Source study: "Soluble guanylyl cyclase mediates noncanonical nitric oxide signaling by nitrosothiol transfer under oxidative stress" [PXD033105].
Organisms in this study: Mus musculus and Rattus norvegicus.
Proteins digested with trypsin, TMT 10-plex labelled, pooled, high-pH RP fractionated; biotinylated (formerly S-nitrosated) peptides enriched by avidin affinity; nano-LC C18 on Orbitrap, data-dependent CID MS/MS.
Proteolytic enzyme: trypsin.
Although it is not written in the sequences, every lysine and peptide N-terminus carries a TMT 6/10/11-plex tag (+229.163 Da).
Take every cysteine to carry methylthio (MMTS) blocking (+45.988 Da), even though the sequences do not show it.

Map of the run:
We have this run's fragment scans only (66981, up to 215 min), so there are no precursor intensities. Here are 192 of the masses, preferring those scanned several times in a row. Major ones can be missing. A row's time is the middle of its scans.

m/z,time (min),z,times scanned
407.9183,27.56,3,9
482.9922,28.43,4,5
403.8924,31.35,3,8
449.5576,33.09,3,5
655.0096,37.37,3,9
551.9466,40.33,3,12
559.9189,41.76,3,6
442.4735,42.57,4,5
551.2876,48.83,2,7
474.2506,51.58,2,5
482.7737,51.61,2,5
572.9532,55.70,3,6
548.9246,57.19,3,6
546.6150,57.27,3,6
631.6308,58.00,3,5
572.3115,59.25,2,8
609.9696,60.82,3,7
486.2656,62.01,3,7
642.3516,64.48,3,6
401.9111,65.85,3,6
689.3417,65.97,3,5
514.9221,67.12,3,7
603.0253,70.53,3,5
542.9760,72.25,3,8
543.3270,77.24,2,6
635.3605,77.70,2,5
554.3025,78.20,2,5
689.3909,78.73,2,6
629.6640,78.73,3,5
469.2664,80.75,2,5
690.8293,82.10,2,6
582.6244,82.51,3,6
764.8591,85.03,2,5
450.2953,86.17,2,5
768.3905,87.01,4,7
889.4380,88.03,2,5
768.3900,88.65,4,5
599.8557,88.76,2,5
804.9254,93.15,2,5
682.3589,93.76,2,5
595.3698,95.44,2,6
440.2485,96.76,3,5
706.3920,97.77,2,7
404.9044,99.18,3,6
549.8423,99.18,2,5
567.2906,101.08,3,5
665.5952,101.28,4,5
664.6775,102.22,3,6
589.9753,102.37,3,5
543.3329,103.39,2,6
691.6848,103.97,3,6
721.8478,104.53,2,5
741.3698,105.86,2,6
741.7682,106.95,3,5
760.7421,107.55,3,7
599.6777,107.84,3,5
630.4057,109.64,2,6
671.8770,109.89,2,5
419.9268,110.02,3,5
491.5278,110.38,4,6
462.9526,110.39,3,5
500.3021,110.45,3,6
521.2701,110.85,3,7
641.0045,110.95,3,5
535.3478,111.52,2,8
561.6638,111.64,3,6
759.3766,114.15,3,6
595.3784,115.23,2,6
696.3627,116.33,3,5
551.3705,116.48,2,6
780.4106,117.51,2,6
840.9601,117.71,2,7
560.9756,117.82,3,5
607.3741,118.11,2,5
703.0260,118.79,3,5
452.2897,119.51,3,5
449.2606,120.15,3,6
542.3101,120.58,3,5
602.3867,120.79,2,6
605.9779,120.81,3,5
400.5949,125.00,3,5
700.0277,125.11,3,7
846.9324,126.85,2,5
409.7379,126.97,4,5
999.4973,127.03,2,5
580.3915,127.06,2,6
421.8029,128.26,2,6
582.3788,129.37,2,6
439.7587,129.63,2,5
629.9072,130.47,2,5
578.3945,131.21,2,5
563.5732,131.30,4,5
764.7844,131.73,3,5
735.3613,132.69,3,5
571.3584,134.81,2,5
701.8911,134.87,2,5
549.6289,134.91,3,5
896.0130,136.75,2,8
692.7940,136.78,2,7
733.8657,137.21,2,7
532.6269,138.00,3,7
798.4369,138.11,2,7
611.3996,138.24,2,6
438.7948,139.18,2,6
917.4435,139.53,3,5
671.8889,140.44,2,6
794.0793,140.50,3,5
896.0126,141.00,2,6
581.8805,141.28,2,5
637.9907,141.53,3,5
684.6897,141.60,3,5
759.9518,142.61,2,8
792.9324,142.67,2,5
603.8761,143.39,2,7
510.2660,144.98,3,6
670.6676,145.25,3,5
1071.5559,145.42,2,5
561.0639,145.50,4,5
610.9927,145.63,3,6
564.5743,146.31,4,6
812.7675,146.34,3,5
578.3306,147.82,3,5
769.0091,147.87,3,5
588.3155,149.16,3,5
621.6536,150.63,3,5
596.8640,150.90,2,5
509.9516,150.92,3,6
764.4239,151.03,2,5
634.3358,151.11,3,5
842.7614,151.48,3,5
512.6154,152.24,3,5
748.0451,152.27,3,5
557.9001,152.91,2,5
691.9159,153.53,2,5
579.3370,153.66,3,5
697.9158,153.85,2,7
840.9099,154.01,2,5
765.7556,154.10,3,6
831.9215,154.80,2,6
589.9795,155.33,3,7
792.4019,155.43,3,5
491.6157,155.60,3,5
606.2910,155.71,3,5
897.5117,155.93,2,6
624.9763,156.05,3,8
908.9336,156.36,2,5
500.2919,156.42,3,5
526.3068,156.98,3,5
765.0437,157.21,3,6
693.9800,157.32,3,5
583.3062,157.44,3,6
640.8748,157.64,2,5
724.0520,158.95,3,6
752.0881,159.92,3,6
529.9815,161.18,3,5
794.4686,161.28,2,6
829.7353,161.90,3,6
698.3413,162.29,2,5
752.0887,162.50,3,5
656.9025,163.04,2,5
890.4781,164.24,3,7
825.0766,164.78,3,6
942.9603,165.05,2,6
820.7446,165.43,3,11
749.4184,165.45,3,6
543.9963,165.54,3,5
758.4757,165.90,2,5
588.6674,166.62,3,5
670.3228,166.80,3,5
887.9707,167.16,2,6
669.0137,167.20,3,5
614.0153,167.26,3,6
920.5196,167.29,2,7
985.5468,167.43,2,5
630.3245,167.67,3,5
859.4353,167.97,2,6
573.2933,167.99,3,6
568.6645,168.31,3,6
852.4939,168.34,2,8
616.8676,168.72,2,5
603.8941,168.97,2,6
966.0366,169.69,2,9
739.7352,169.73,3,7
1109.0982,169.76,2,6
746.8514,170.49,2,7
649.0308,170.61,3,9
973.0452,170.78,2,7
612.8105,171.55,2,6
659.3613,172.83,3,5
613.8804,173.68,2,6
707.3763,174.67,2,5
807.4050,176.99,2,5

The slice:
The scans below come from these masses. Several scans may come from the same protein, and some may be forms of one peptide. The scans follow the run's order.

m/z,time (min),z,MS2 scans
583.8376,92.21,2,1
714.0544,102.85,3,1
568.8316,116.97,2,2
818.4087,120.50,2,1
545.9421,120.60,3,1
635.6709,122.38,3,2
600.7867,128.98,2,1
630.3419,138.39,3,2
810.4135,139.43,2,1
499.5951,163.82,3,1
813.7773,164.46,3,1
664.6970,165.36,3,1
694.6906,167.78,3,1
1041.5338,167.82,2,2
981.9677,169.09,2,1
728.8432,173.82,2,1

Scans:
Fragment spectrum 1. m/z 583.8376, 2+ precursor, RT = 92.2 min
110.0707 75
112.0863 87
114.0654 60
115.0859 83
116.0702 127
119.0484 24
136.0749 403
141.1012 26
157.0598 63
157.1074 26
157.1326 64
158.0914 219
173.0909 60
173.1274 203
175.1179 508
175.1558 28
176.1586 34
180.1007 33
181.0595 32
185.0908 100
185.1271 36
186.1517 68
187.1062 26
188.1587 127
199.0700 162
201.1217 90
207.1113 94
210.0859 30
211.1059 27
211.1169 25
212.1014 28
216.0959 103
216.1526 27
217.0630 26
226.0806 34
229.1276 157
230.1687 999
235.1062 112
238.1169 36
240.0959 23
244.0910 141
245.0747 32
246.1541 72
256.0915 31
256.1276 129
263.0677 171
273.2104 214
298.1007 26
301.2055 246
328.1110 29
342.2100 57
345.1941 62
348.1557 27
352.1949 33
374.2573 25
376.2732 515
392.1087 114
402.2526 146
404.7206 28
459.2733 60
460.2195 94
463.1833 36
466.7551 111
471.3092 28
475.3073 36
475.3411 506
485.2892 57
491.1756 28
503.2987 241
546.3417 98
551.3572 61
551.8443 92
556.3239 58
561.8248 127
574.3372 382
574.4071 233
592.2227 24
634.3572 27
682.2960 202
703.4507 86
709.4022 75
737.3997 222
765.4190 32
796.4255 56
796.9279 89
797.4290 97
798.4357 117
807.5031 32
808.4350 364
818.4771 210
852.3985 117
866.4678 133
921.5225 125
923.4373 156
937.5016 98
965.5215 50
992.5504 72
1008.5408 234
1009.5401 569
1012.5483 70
Likeliest peptide: ATTAYALAR, 99%
Annotation: y1 (175.1179); y2 (246.1541); y7 (765.4190); y8 (866.4678); b1 (301.2055); b2 (402.2526); b3 (503.2987); b4 (574.3372); b5 (737.3997); b6 (808.4350); b7 (921.5225); b8 (992.5504); y1-H2O (157.1074); y1-NH3 (158.0914); y2-NH3 (229.1276); y3-NH3 (342.2100); b3-H2O (485.2892); b4-H2O (556.3239); a1 (273.2104); a2 (374.2573); a3 (475.3073); a4 (546.3417); a5 (709.4022); immonium R-NH3 (112.0863); immonium Y (136.0749); whole tag (230.1687)

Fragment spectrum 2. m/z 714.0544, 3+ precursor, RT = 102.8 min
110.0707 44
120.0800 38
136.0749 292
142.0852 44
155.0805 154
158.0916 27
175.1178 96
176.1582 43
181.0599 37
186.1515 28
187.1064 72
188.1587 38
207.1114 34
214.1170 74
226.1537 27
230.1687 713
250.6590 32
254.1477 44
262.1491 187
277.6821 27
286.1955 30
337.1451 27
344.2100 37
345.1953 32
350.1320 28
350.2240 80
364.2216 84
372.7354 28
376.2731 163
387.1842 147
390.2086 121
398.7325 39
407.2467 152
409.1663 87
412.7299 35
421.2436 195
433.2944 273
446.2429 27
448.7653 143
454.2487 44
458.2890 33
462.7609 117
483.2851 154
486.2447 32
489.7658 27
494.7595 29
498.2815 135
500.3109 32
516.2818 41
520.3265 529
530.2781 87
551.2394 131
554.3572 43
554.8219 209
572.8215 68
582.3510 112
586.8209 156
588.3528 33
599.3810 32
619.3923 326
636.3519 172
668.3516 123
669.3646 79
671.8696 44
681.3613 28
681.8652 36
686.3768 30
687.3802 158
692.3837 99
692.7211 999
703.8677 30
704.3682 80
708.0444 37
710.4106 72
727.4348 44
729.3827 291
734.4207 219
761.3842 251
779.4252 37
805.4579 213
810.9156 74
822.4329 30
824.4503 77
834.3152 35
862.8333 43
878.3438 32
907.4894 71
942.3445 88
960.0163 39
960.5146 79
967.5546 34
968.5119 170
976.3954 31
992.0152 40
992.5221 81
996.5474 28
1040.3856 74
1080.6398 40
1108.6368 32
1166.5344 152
Likeliest peptide: NRVQNM[+15.9949]ALYADVSGK, 99%
Annotation: y1 (376.2731); y2 (433.2944); y3 (520.3265); y4 (619.3923); y5 (734.4207); y6 (805.4579); y7 (968.5119); b1 (344.2100); b2 (500.3109); b2^2 (250.6590); b3 (599.3810); b4 (727.4348); b4^2 (364.2216); b5^2 (421.2436); b6^2 (494.7595); b7^2 (530.2781); b8^2 (586.8209); b9^2 (668.3516); b10^2 (703.8677); b11^2 (761.3842); b12^2 (810.9156); b2-NH3 (483.2851); b3-NH3 (582.3510); b4-NH3 (710.4106); b5-NH3 (824.4503); b5-NH3^2 (412.7299); b6-NH3^2 (486.2447); b8-CH4SO (1108.6368); precursor-CH4SO^3 (692.7211); precursor-H2O^3 (708.0444); int YAD (350.1320); immonium Y (136.0749); whole tag (230.1687)

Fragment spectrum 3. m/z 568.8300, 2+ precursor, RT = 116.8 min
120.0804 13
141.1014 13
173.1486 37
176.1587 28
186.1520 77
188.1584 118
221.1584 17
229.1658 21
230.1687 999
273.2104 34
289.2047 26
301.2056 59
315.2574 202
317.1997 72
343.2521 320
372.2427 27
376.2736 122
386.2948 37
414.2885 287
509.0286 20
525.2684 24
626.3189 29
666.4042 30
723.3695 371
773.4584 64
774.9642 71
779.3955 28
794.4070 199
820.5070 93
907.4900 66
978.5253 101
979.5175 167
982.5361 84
Likeliest peptide: unknown

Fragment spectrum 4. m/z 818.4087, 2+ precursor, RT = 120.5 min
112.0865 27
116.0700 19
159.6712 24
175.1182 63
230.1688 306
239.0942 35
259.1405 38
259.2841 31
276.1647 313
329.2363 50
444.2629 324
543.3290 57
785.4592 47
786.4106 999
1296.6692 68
Likeliest peptide: VDVLENQAM[+15.9949]DTR, 99%
Annotation: y1 (175.1182); y2 (276.1647); b1 (329.2363); b2 (444.2629); b3 (543.3290); b5 (785.4592); y2-NH3 (259.1405); precursor-CH4SO^2 (786.4106); immonium R-NH3 (112.0865); whole tag (230.1688)

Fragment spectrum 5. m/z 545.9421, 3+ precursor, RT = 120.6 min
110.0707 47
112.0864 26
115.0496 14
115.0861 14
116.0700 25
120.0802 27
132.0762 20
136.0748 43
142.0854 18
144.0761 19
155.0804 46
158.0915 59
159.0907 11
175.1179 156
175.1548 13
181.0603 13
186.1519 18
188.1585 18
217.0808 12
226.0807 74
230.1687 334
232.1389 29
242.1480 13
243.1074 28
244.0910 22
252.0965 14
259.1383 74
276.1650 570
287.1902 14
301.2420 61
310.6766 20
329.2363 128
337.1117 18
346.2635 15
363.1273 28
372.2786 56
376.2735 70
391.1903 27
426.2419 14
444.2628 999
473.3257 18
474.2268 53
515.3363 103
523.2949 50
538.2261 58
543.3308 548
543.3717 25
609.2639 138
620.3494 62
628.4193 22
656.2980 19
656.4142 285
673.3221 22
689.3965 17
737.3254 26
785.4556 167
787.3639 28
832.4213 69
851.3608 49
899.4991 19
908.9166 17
The same neutral mass as scan 4, in a different charge state and at about the same time. Shared peaks include that scan's b1, b2, b3, b5, y1 and y2.
Likeliest peptide: VDVLENQAM[+15.9949]DTR, 99%
Annotation: y1 (175.1179); y2 (276.1650); y3 (391.1903); y4 (538.2261); y5 (609.2639); y6 (737.3254); y7 (851.3608); b1 (329.2363); b2 (444.2628); b3 (543.3308); b4 (656.4142); b5 (785.4556); b6 (899.4991); y1-NH3 (158.0915); y2-NH3 (259.1383); y4-CH4SO (474.2268); y6-CH4SO (673.3221); y7-CH4SO (787.3639); a1 (301.2420); a3 (515.3363); a4 (628.4193); int DT (217.0808); int EN-H2O (226.0807); int NQ (243.1074); int EN (244.0910); immonium R-NH3 (112.0864); whole tag (230.1687)

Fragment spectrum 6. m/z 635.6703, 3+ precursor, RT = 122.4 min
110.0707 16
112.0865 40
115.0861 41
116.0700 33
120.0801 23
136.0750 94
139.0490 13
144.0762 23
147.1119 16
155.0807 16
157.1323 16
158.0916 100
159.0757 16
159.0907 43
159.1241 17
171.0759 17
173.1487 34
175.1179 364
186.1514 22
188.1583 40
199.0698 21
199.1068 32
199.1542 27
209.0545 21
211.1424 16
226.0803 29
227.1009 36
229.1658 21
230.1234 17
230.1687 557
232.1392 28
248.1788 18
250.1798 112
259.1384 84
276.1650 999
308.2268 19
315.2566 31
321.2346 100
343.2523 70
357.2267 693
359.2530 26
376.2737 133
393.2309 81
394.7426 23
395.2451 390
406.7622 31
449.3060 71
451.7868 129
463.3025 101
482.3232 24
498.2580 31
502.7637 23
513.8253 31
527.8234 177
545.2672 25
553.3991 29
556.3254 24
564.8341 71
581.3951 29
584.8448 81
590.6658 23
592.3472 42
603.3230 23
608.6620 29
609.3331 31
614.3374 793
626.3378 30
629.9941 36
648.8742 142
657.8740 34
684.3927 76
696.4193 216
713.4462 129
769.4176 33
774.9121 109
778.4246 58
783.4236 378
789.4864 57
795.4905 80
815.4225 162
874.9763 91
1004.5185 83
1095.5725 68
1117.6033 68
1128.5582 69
Relative to scan 5, the neutral mass is about 269.18 Da heavier. Recurring here: scan 5's y1 and y2. Moved by the same mass: that scan's b2 to 713.4462 (b4 here).
Likeliest peptide: IRVDVLENQAM[+15.9949]DTR, 99%
Annotation: y1 (175.1179); y2 (276.1650); b1 (343.2523); b2^2 (250.1798); b4 (713.4462); b4^2 (357.2267); b5^2 (406.7622); b6^2 (463.3025); b7^2 (527.8234); b8^2 (584.8448); b9^2 (648.8742); b10^2 (684.3927); b12^2 (815.4225); y1-NH3 (158.0916); y2-NH3 (259.1384); y5-CH4SO (545.2672); y10-CH4SO (1128.5582); b2-NH3 (482.3232); b3-NH3 (581.3951); b4-NH3 (696.4193); b5-NH3 (795.4905); a1 (315.2566); precursor-CH4SO^3 (614.3374); precursor-NH3^3 (629.9941); immonium R-NH3 (112.0865); whole tag (230.1687)

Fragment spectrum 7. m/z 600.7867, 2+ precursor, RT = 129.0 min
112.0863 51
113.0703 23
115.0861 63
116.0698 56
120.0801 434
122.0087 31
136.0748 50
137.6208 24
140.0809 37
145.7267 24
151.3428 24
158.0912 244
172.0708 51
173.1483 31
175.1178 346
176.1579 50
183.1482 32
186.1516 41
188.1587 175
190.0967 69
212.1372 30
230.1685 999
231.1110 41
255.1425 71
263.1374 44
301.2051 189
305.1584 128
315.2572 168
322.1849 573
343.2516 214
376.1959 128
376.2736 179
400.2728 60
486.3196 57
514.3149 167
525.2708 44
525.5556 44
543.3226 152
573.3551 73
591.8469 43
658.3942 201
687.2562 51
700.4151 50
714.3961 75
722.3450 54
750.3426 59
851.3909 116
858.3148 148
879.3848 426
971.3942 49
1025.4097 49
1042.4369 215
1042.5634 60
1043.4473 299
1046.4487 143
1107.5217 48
Likeliest peptide: LGNSCEFR, 99%
Annotation: y1 (175.1178); y2 (322.1849); y5 (687.2562); y7 (858.3148); b1 (343.2516); b2 (400.2728); b3 (514.3149); b5 (750.3426); b6 (879.3848); y1-NH3 (158.0912); y2-NH3 (305.1584); a1 (315.2572); a3 (486.3196); a5 (722.3450); a6 (851.3909); int GN (172.0708); immonium R-NH3 (112.0863); immonium F (120.0801); whole tag (230.1685)

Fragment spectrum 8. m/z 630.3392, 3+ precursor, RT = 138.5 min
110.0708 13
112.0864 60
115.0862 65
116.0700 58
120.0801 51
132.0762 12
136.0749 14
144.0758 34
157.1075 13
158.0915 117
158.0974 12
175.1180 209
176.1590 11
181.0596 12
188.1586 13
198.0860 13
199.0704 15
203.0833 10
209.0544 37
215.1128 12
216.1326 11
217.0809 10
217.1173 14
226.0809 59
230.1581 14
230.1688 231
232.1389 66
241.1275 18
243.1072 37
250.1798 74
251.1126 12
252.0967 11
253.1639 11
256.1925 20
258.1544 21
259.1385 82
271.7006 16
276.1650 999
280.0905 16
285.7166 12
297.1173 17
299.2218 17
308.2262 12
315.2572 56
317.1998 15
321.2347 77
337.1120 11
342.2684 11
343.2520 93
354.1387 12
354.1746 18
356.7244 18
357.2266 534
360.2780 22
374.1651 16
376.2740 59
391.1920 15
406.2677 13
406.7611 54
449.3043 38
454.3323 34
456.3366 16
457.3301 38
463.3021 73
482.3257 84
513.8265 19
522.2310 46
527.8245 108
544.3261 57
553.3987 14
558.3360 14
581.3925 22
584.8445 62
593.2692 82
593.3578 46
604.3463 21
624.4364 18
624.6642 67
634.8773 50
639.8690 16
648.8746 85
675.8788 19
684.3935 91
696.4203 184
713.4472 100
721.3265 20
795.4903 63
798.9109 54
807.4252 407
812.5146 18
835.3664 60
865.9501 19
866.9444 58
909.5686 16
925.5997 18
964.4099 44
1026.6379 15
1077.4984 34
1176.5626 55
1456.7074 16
Relative to scan 6, the neutral mass is about 15.99 Da lighter. The peaks in common include scan 6's b5^2, b6^2, b7^2, b8^2, b9^2, b10^2, y1 and y2. Shifted by that mass, divided by the ion's charge: that scan's b12^2 to 807.4252.
Likeliest peptide: IRVDVLENQAMDTR, 99%
Annotation: y1 (175.1180); y2 (276.1650); y3 (391.1920); y4 (522.2310); y5 (593.2692); y6 (721.3265); y7 (835.3664); y8 (964.4099); y9 (1077.4984); y10 (1176.5626); b1 (343.2520); b2^2 (250.1798); b4 (713.4472); b4^2 (357.2266); b5 (812.5146); b5^2 (406.7611); b6 (925.5997); b6^2 (463.3021); b7^2 (527.8245); b8^2 (584.8445); b9^2 (648.8746); b10^2 (684.3935); b12^2 (807.4252); y1-H2O (157.1075); y1-NH3 (158.0915); y2-H2O (258.1544); y2-NH3 (259.1385); y3-NH3 (374.1651); b2-NH3 (482.3257); b3-NH3 (581.3925); b4-NH3 (696.4203); b5-NH3 (795.4903); b9-H2O^2 (639.8690); b10-NH3^2 (675.8788); b12-NH3^2 (798.9109); a1 (315.2572); precursor-NH3^3 (624.6642); int DT-H2O (199.0704); int AM (203.0833); int NQ-CO (215.1128); int DT (217.0809); int NQ (243.1072); immonium R-NH3 (112.0864); whole tag (230.1688)

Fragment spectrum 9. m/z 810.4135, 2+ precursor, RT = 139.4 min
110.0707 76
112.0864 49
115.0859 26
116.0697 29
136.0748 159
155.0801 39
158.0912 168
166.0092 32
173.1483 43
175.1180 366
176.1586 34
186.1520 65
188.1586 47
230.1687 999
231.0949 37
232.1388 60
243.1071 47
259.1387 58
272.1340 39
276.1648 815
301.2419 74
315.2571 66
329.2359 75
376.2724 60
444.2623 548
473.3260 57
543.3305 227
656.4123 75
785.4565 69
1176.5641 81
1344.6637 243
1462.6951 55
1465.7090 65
Compared with scan 4, this peptide measures about 15.99 Da lighter. Recurring here: that scan's b1, b2, b3, b5, y1 and y2.
Likeliest peptide: VDVLENQAMDTR, 99%
Annotation: y1 (175.1180); y2 (276.1648); y10 (1176.5641); b1 (329.2359); b2 (444.2623); b3 (543.3305); b4 (656.4123); b5 (785.4565); b10 (1344.6637); y1-NH3 (158.0912); y2-NH3 (259.1387); a1 (301.2419); int NQ (243.1071); immonium R-NH3 (112.0864); whole tag (230.1687)

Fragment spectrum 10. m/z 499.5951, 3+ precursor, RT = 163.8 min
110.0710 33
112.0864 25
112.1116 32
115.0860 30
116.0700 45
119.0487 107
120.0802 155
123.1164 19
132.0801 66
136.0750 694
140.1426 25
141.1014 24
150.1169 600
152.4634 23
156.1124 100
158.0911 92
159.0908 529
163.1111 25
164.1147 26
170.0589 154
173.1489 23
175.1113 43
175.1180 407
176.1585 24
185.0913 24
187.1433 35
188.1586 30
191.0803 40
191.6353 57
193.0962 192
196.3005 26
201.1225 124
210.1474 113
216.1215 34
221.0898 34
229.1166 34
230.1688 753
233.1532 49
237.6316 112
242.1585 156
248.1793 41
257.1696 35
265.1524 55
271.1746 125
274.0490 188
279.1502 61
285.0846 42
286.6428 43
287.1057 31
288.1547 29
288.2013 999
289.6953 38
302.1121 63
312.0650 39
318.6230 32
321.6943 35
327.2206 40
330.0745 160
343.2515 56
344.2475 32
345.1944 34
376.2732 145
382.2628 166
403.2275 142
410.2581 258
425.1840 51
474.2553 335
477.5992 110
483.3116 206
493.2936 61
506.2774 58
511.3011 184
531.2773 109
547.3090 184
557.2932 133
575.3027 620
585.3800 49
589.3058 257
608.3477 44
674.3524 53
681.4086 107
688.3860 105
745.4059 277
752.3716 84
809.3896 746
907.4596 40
Likeliest peptide: PM[+15.9949]TLGYWDIR, 99%
Annotation: y1 (175.1180); y2 (288.2013); y3 (403.2275); y4 (589.3058); y5 (752.3716); y6 (809.3896); b1 (327.2206); b2 (474.2553); b3 (575.3027); b4 (688.3860); b5 (745.4059); y1-NH3 (158.0911); y2-NH3 (271.1746); y4-NH3^2 (286.6428); b2-CH4SO (410.2581); b3-CH4SO (511.3011); b3-H2O (557.2932); b5-CH4SO (681.4086); a3 (547.3090); int GY-CO (193.0962); int DI-CO (201.1225); int GY (221.0898); int DI (229.1166); int WD (302.1121); immonium R-NH3 (112.0864); immonium Y (136.0750); immonium W (159.0908); whole tag (230.1688)

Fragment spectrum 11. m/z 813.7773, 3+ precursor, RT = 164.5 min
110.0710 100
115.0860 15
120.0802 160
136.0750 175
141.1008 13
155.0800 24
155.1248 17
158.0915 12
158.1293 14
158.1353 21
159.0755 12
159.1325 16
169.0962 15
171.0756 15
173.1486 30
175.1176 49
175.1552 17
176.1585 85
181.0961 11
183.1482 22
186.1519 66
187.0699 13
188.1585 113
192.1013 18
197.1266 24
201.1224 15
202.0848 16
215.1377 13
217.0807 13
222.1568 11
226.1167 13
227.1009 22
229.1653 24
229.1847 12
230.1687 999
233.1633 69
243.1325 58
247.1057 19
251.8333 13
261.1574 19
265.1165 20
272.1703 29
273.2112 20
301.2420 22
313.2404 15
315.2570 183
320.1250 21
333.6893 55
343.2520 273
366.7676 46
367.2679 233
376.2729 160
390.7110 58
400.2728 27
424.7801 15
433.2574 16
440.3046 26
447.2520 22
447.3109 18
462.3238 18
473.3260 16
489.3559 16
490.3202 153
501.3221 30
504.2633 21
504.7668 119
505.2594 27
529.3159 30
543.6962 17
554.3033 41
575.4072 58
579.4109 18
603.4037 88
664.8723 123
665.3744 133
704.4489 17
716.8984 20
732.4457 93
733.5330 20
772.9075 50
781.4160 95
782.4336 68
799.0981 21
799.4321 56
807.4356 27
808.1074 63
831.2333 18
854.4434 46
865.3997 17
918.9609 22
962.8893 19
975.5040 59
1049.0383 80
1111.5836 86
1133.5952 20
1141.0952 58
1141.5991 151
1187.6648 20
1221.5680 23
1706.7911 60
Likeliest peptide: LFLEYTDTSYEDKK, 99%
Annotation: y1 (376.2729); y2 (733.5330); y2^2 (367.2679); y3^2 (424.7801); y7^2 (664.8723); y9^2 (772.9075); y10^2 (854.4434); y11^2 (918.9609); y12^2 (975.5040); y13^2 (1049.0383); b1 (343.2520); b2 (490.3202); b3 (603.4037); b4 (732.4457); b7 (1111.5836); b12 (1706.7911); a1 (315.2570); a2 (462.3238); a3 (575.4072); a4 (704.4489); precursor-NH3^3 (808.1074); immonium F (120.0802); immonium Y (136.0750); whole tag (230.1687); y7^2 13C (665.3744)

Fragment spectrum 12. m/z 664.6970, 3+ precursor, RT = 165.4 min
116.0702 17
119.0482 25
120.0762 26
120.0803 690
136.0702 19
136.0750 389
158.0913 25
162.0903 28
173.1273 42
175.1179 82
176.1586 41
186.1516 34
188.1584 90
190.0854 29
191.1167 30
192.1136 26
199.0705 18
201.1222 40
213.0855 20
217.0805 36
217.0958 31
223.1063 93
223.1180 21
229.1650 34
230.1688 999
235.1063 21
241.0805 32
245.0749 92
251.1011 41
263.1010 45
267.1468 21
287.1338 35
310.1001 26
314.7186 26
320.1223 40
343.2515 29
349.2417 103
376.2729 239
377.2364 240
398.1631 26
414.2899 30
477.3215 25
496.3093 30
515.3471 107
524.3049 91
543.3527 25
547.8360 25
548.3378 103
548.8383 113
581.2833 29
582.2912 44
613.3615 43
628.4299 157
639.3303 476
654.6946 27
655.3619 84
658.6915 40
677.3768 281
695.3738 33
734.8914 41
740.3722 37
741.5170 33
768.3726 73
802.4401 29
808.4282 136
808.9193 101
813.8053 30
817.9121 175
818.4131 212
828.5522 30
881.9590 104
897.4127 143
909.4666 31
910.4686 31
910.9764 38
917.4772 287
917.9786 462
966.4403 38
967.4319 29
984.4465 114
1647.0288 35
Likeliest peptide: FFDEESYSLLRK, 99%
Annotation: y1 (376.2729); y7^2 (548.3378); y9^2 (677.3768); y10^2 (734.8914); y11^2 (808.4282); b1 (377.2364); b2 (524.3049); b3 (639.3303); b4 (768.3726); b5 (897.4127); b6 (984.4465); y2-NH3 (515.3471); y3-NH3 (628.4299); y3-NH3^2 (314.7186); y4-NH3 (741.5170); y5-NH3 (828.5522); b6-H2O (966.4403); a1 (349.2417); a2 (496.3093); precursor-H2O^3 (658.6915); int SL-CO (173.1273); int ES-H2O (199.0705); int SL (201.1222); int ES (217.0805); int SY-CO (223.1063); int FD-CO (235.1063); int DE (245.0749); int SY (251.1011); int FD (263.1010); immonium F (120.0803); immonium Y (136.0750); whole tag (230.1688); y7^2 13C (548.8383)

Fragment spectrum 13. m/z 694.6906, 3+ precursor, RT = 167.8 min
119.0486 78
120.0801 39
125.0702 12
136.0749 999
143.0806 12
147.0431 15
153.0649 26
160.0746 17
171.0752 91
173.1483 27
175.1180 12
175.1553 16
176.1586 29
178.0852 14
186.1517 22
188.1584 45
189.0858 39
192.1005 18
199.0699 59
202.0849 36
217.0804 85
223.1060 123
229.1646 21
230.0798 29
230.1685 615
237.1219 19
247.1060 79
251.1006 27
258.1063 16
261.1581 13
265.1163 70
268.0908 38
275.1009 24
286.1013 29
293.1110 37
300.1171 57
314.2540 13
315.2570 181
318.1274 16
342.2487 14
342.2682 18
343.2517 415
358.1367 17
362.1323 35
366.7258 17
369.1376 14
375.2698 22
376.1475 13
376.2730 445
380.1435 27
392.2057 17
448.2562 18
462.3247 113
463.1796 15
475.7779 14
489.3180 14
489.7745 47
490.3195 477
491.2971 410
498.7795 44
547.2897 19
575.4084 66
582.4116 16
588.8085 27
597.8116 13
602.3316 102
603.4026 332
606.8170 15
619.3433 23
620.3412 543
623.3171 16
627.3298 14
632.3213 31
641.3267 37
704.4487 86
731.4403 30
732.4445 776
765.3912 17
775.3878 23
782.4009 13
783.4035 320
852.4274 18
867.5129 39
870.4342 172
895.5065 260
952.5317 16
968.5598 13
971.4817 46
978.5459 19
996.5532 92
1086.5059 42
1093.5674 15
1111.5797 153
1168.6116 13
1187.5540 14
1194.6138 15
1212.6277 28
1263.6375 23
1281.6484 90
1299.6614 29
Against scan 11, this peptide measures about 357.26 Da lighter. Recurring here: that scan's b1, b2, b3, b4, b7 and y1.
Likeliest peptide: LFLEYTDTSYEDK, 99%
Annotation: y1 (376.2730); y2 (491.2971); y3 (620.3412); y4 (783.4035); y4^2 (392.2057); y5 (870.4342); y6 (971.4817); y7 (1086.5059); y8 (1187.5540); b1 (343.2517); b2 (490.3195); b3 (603.4026); b4 (732.4445); b5 (895.5065); b6 (996.5532); b7 (1111.5797); b8 (1212.6277); b9 (1299.6614); y3-H2O (602.3316); y4-H2O (765.3912); y5-H2O (852.4274); b6-H2O (978.5459); b7-H2O (1093.5674); b8-H2O (1194.6138); b9-H2O (1281.6484); a1 (315.2570); a2 (462.3247); a3 (575.4084); a4 (704.4487); a5 (867.5129); a6 (968.5598); int TS-H2O (171.0752); int TS (189.0858); int TD-H2O (199.0699); int TD (217.0804); int SY-CO (223.1060); int YT-CO (237.1219); int YT-H2O (247.1060); int SY (251.1006); int FL (261.1581); int YT (265.1163); int EY-H2O (275.1009); int EY (293.1110); int TDT-H2O (300.1171); int TDT (318.1274); int YTD-H2O (362.1323); int YTD (380.1435); immonium F (120.0801); immonium Y (136.0749); whole tag (230.1685)

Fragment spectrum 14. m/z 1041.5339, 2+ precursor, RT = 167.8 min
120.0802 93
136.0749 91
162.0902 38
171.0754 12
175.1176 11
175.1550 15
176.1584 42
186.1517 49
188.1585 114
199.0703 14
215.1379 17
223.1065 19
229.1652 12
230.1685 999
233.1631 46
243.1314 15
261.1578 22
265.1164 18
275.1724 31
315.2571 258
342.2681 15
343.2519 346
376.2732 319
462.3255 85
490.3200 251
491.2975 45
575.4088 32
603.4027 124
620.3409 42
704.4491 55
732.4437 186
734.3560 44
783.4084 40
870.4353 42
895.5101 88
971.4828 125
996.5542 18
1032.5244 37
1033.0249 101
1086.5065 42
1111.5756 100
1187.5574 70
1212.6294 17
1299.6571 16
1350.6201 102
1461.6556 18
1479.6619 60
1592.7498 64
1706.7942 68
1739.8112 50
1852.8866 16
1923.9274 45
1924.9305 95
Same neutral mass as scan 13, in a different charge state and at about the same time. Shared peaks include scan 13's y1, y2, y3, y4, y5, y6, y7 and y8.
Likeliest peptide: LFLEYTDTSYEDK, 99%
Annotation: y1 (376.2732); y2 (491.2975); y3 (620.3409); y4 (783.4084); y5 (870.4353); y6 (971.4828); y7 (1086.5065); y8 (1187.5574); y9 (1350.6201); y10 (1479.6619); y11 (1592.7498); y12 (1739.8112); b1 (343.2519); b2 (490.3200); b3 (603.4027); b4 (732.4437); b5 (895.5101); b6 (996.5542); b7 (1111.5756); b8 (1212.6294); b9 (1299.6571); b12 (1706.7942); y10-H2O (1461.6556); a1 (315.2571); a2 (462.3255); a3 (575.4088); a4 (704.4491); precursor-H2O^2 (1032.5244); precursor-NH3^2 (1033.0249); int LE-CO (215.1379); int FL-CO (233.1631); int LE (243.1314); int FL (261.1578); int YT (265.1164); immonium F (120.0802); immonium Y (136.0749); whole tag (230.1685)

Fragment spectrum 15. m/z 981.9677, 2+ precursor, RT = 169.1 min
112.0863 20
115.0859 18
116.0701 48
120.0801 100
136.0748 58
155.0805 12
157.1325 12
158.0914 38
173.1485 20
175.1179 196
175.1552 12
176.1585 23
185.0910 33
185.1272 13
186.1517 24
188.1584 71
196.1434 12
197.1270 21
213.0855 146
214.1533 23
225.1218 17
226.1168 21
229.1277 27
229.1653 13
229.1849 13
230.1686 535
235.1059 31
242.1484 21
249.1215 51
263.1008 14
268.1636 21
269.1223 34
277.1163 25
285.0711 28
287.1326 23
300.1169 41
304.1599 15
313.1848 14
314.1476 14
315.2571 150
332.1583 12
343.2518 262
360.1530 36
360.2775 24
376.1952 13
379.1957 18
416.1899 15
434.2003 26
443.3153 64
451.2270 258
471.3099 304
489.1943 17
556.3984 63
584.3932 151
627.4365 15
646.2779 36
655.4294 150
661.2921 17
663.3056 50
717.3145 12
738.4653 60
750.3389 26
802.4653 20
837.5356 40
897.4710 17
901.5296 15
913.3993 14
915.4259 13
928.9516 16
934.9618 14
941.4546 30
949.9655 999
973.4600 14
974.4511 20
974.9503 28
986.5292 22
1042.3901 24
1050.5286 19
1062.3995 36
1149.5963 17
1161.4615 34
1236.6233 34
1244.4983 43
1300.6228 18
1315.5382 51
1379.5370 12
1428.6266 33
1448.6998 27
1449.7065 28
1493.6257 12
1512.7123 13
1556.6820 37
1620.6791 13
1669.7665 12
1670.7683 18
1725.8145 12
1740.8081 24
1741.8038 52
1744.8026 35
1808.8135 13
Likeliest peptide: LQLAM[+15.9949]VCYSPDFER, 99%
Annotation: y1 (175.1179); y2 (304.1599); y3 (451.2270); y5 (663.3056); y6 (750.3389); y7 (913.3993); y8 (1062.3995); y9 (1161.4615); y11 (1379.5370); y13 (1620.6791); b1 (343.2518); b2 (471.3099); b3 (584.3932); b4 (655.4294); b5 (802.4653); b6 (901.5296); b7 (1050.5286); b9 (1300.6228); b11 (1512.7123); y1-NH3 (158.0914); y2-NH3 (287.1326); y3-NH3 (434.2003); y5-NH3 (646.2779); y10-CH4SO (1244.4983); y11-CH4SO (1315.5382); y12-CH4SO (1428.6266); y13-CH4SO (1556.6820); b5-CH4SO (738.4653); b6-CH4SO (837.5356); b7-CH4SO (986.5292); b8-CH4SO (1149.5963); b9-CH4SO (1236.6233); b11-CH4SO (1448.6998); a1 (315.2571); a2 (443.3153); a3 (556.3984); a4 (627.4365); precursor-CH4SO^2 (949.9655); precursor-NH3^2 (973.4600); int SPD (300.1169); int QLA (313.1848); int PDF (360.1530); int PDFE (489.1943); immonium R-NH3 (112.0863); immonium F (120.0801); immonium Y (136.0748); whole tag (230.1686); b11-CH4SO 13C (1449.7065)

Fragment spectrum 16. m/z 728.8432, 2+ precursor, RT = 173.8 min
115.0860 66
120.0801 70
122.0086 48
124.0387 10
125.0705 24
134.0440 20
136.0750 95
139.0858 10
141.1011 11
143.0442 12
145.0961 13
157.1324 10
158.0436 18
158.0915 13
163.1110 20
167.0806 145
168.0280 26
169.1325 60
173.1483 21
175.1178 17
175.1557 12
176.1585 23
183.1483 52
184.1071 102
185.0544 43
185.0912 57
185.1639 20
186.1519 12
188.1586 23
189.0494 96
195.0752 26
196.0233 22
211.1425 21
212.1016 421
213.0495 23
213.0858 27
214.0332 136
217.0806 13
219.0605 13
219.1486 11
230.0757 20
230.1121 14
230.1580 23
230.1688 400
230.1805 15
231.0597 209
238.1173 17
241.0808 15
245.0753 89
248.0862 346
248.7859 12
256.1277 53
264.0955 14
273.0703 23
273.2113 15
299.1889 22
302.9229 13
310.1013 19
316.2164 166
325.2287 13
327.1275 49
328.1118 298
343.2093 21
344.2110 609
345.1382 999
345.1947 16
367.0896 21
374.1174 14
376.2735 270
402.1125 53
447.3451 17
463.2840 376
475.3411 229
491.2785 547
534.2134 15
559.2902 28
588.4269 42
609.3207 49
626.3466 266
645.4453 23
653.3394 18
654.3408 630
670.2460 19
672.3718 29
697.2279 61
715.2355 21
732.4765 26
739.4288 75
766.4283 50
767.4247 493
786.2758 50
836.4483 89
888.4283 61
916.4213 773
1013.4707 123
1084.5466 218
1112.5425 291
Likeliest peptide: NFYLCPVPND, 99%
Annotation: y1 (134.0440); y2 (248.0862); y3 (345.1382); b1 (344.2110); b2 (491.2785); b3 (654.3408); b4 (767.4247); b5 (916.4213); b6 (1013.4707); b7 (1112.5425); y2-H2O (230.0757); y2-NH3 (231.0597); y3-H2O (327.1275); y3-NH3 (328.1118); a1 (316.2164); a2 (463.2840); a3 (626.3466); a4 (739.4288); a5 (888.4283); a7 (1084.5466); int PN-CO (184.1071); int PN (212.1016); immonium F (120.0801); immonium Y (136.0750); whole tag (230.1688)

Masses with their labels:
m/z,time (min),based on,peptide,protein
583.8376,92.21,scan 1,ATTAYALAR,Adar
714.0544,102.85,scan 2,NRVQNM[+15.9949]ALYADVSGK,Ssr4
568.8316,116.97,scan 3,unassigned,-
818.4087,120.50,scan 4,VDVLENQAM[+15.9949]DTR,Gstm2
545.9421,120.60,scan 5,VDVLENQAM[+15.9949]DTR,Gstm2
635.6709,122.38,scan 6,IRVDVLENQAM[+15.9949]DTR,Gstm2
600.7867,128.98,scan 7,LGNSCEFR,Adar
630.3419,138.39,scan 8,IRVDVLENQAMDTR,Gstm2
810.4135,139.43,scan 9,VDVLENQAMDTR,Gstm2
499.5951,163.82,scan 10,PM[+15.9949]TLGYWDIR,Gstm2 (or a close relative)
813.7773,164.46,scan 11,LFLEYTDTSYEDKK,Gstm2
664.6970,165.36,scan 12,FFDEESYSLLRK,Ssr4
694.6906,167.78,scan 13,LFLEYTDTSYEDK,Gstm2
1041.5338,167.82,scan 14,LFLEYTDTSYEDK,Gstm2
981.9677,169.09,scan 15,LQLAM[+15.9949]VCYSPDFER,Gstm2
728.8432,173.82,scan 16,NFYLCPVPND,Adar

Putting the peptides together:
- Scans 1, 7 and 16: 3 peptides of Double-stranded RNA-specific adenosine deaminase (Adar, P55266, Rattus norvegicus). These scans cover residues 157-165, 576-583 and 1166-1175 of its 1175 residues.
- Scans 2 and 12: 2 peptides of Translocon-associated protein subunit delta (Ssr4, Q07984, Rattus norvegicus). These scans cover residues 59-73 and 106-117 of its 173 residues.
- Scans 4, 5, 6, 8, 9, 10, 11, 13, 14 and 15: 6 peptides of Glutathione S-transferase Mu 2 (Gstm2, P08010, Rattus norvegicus). These scans cover residues 2-11, 19-32 and 95-122 of its 218 residues. 1 of the peptides could also come from a close relative.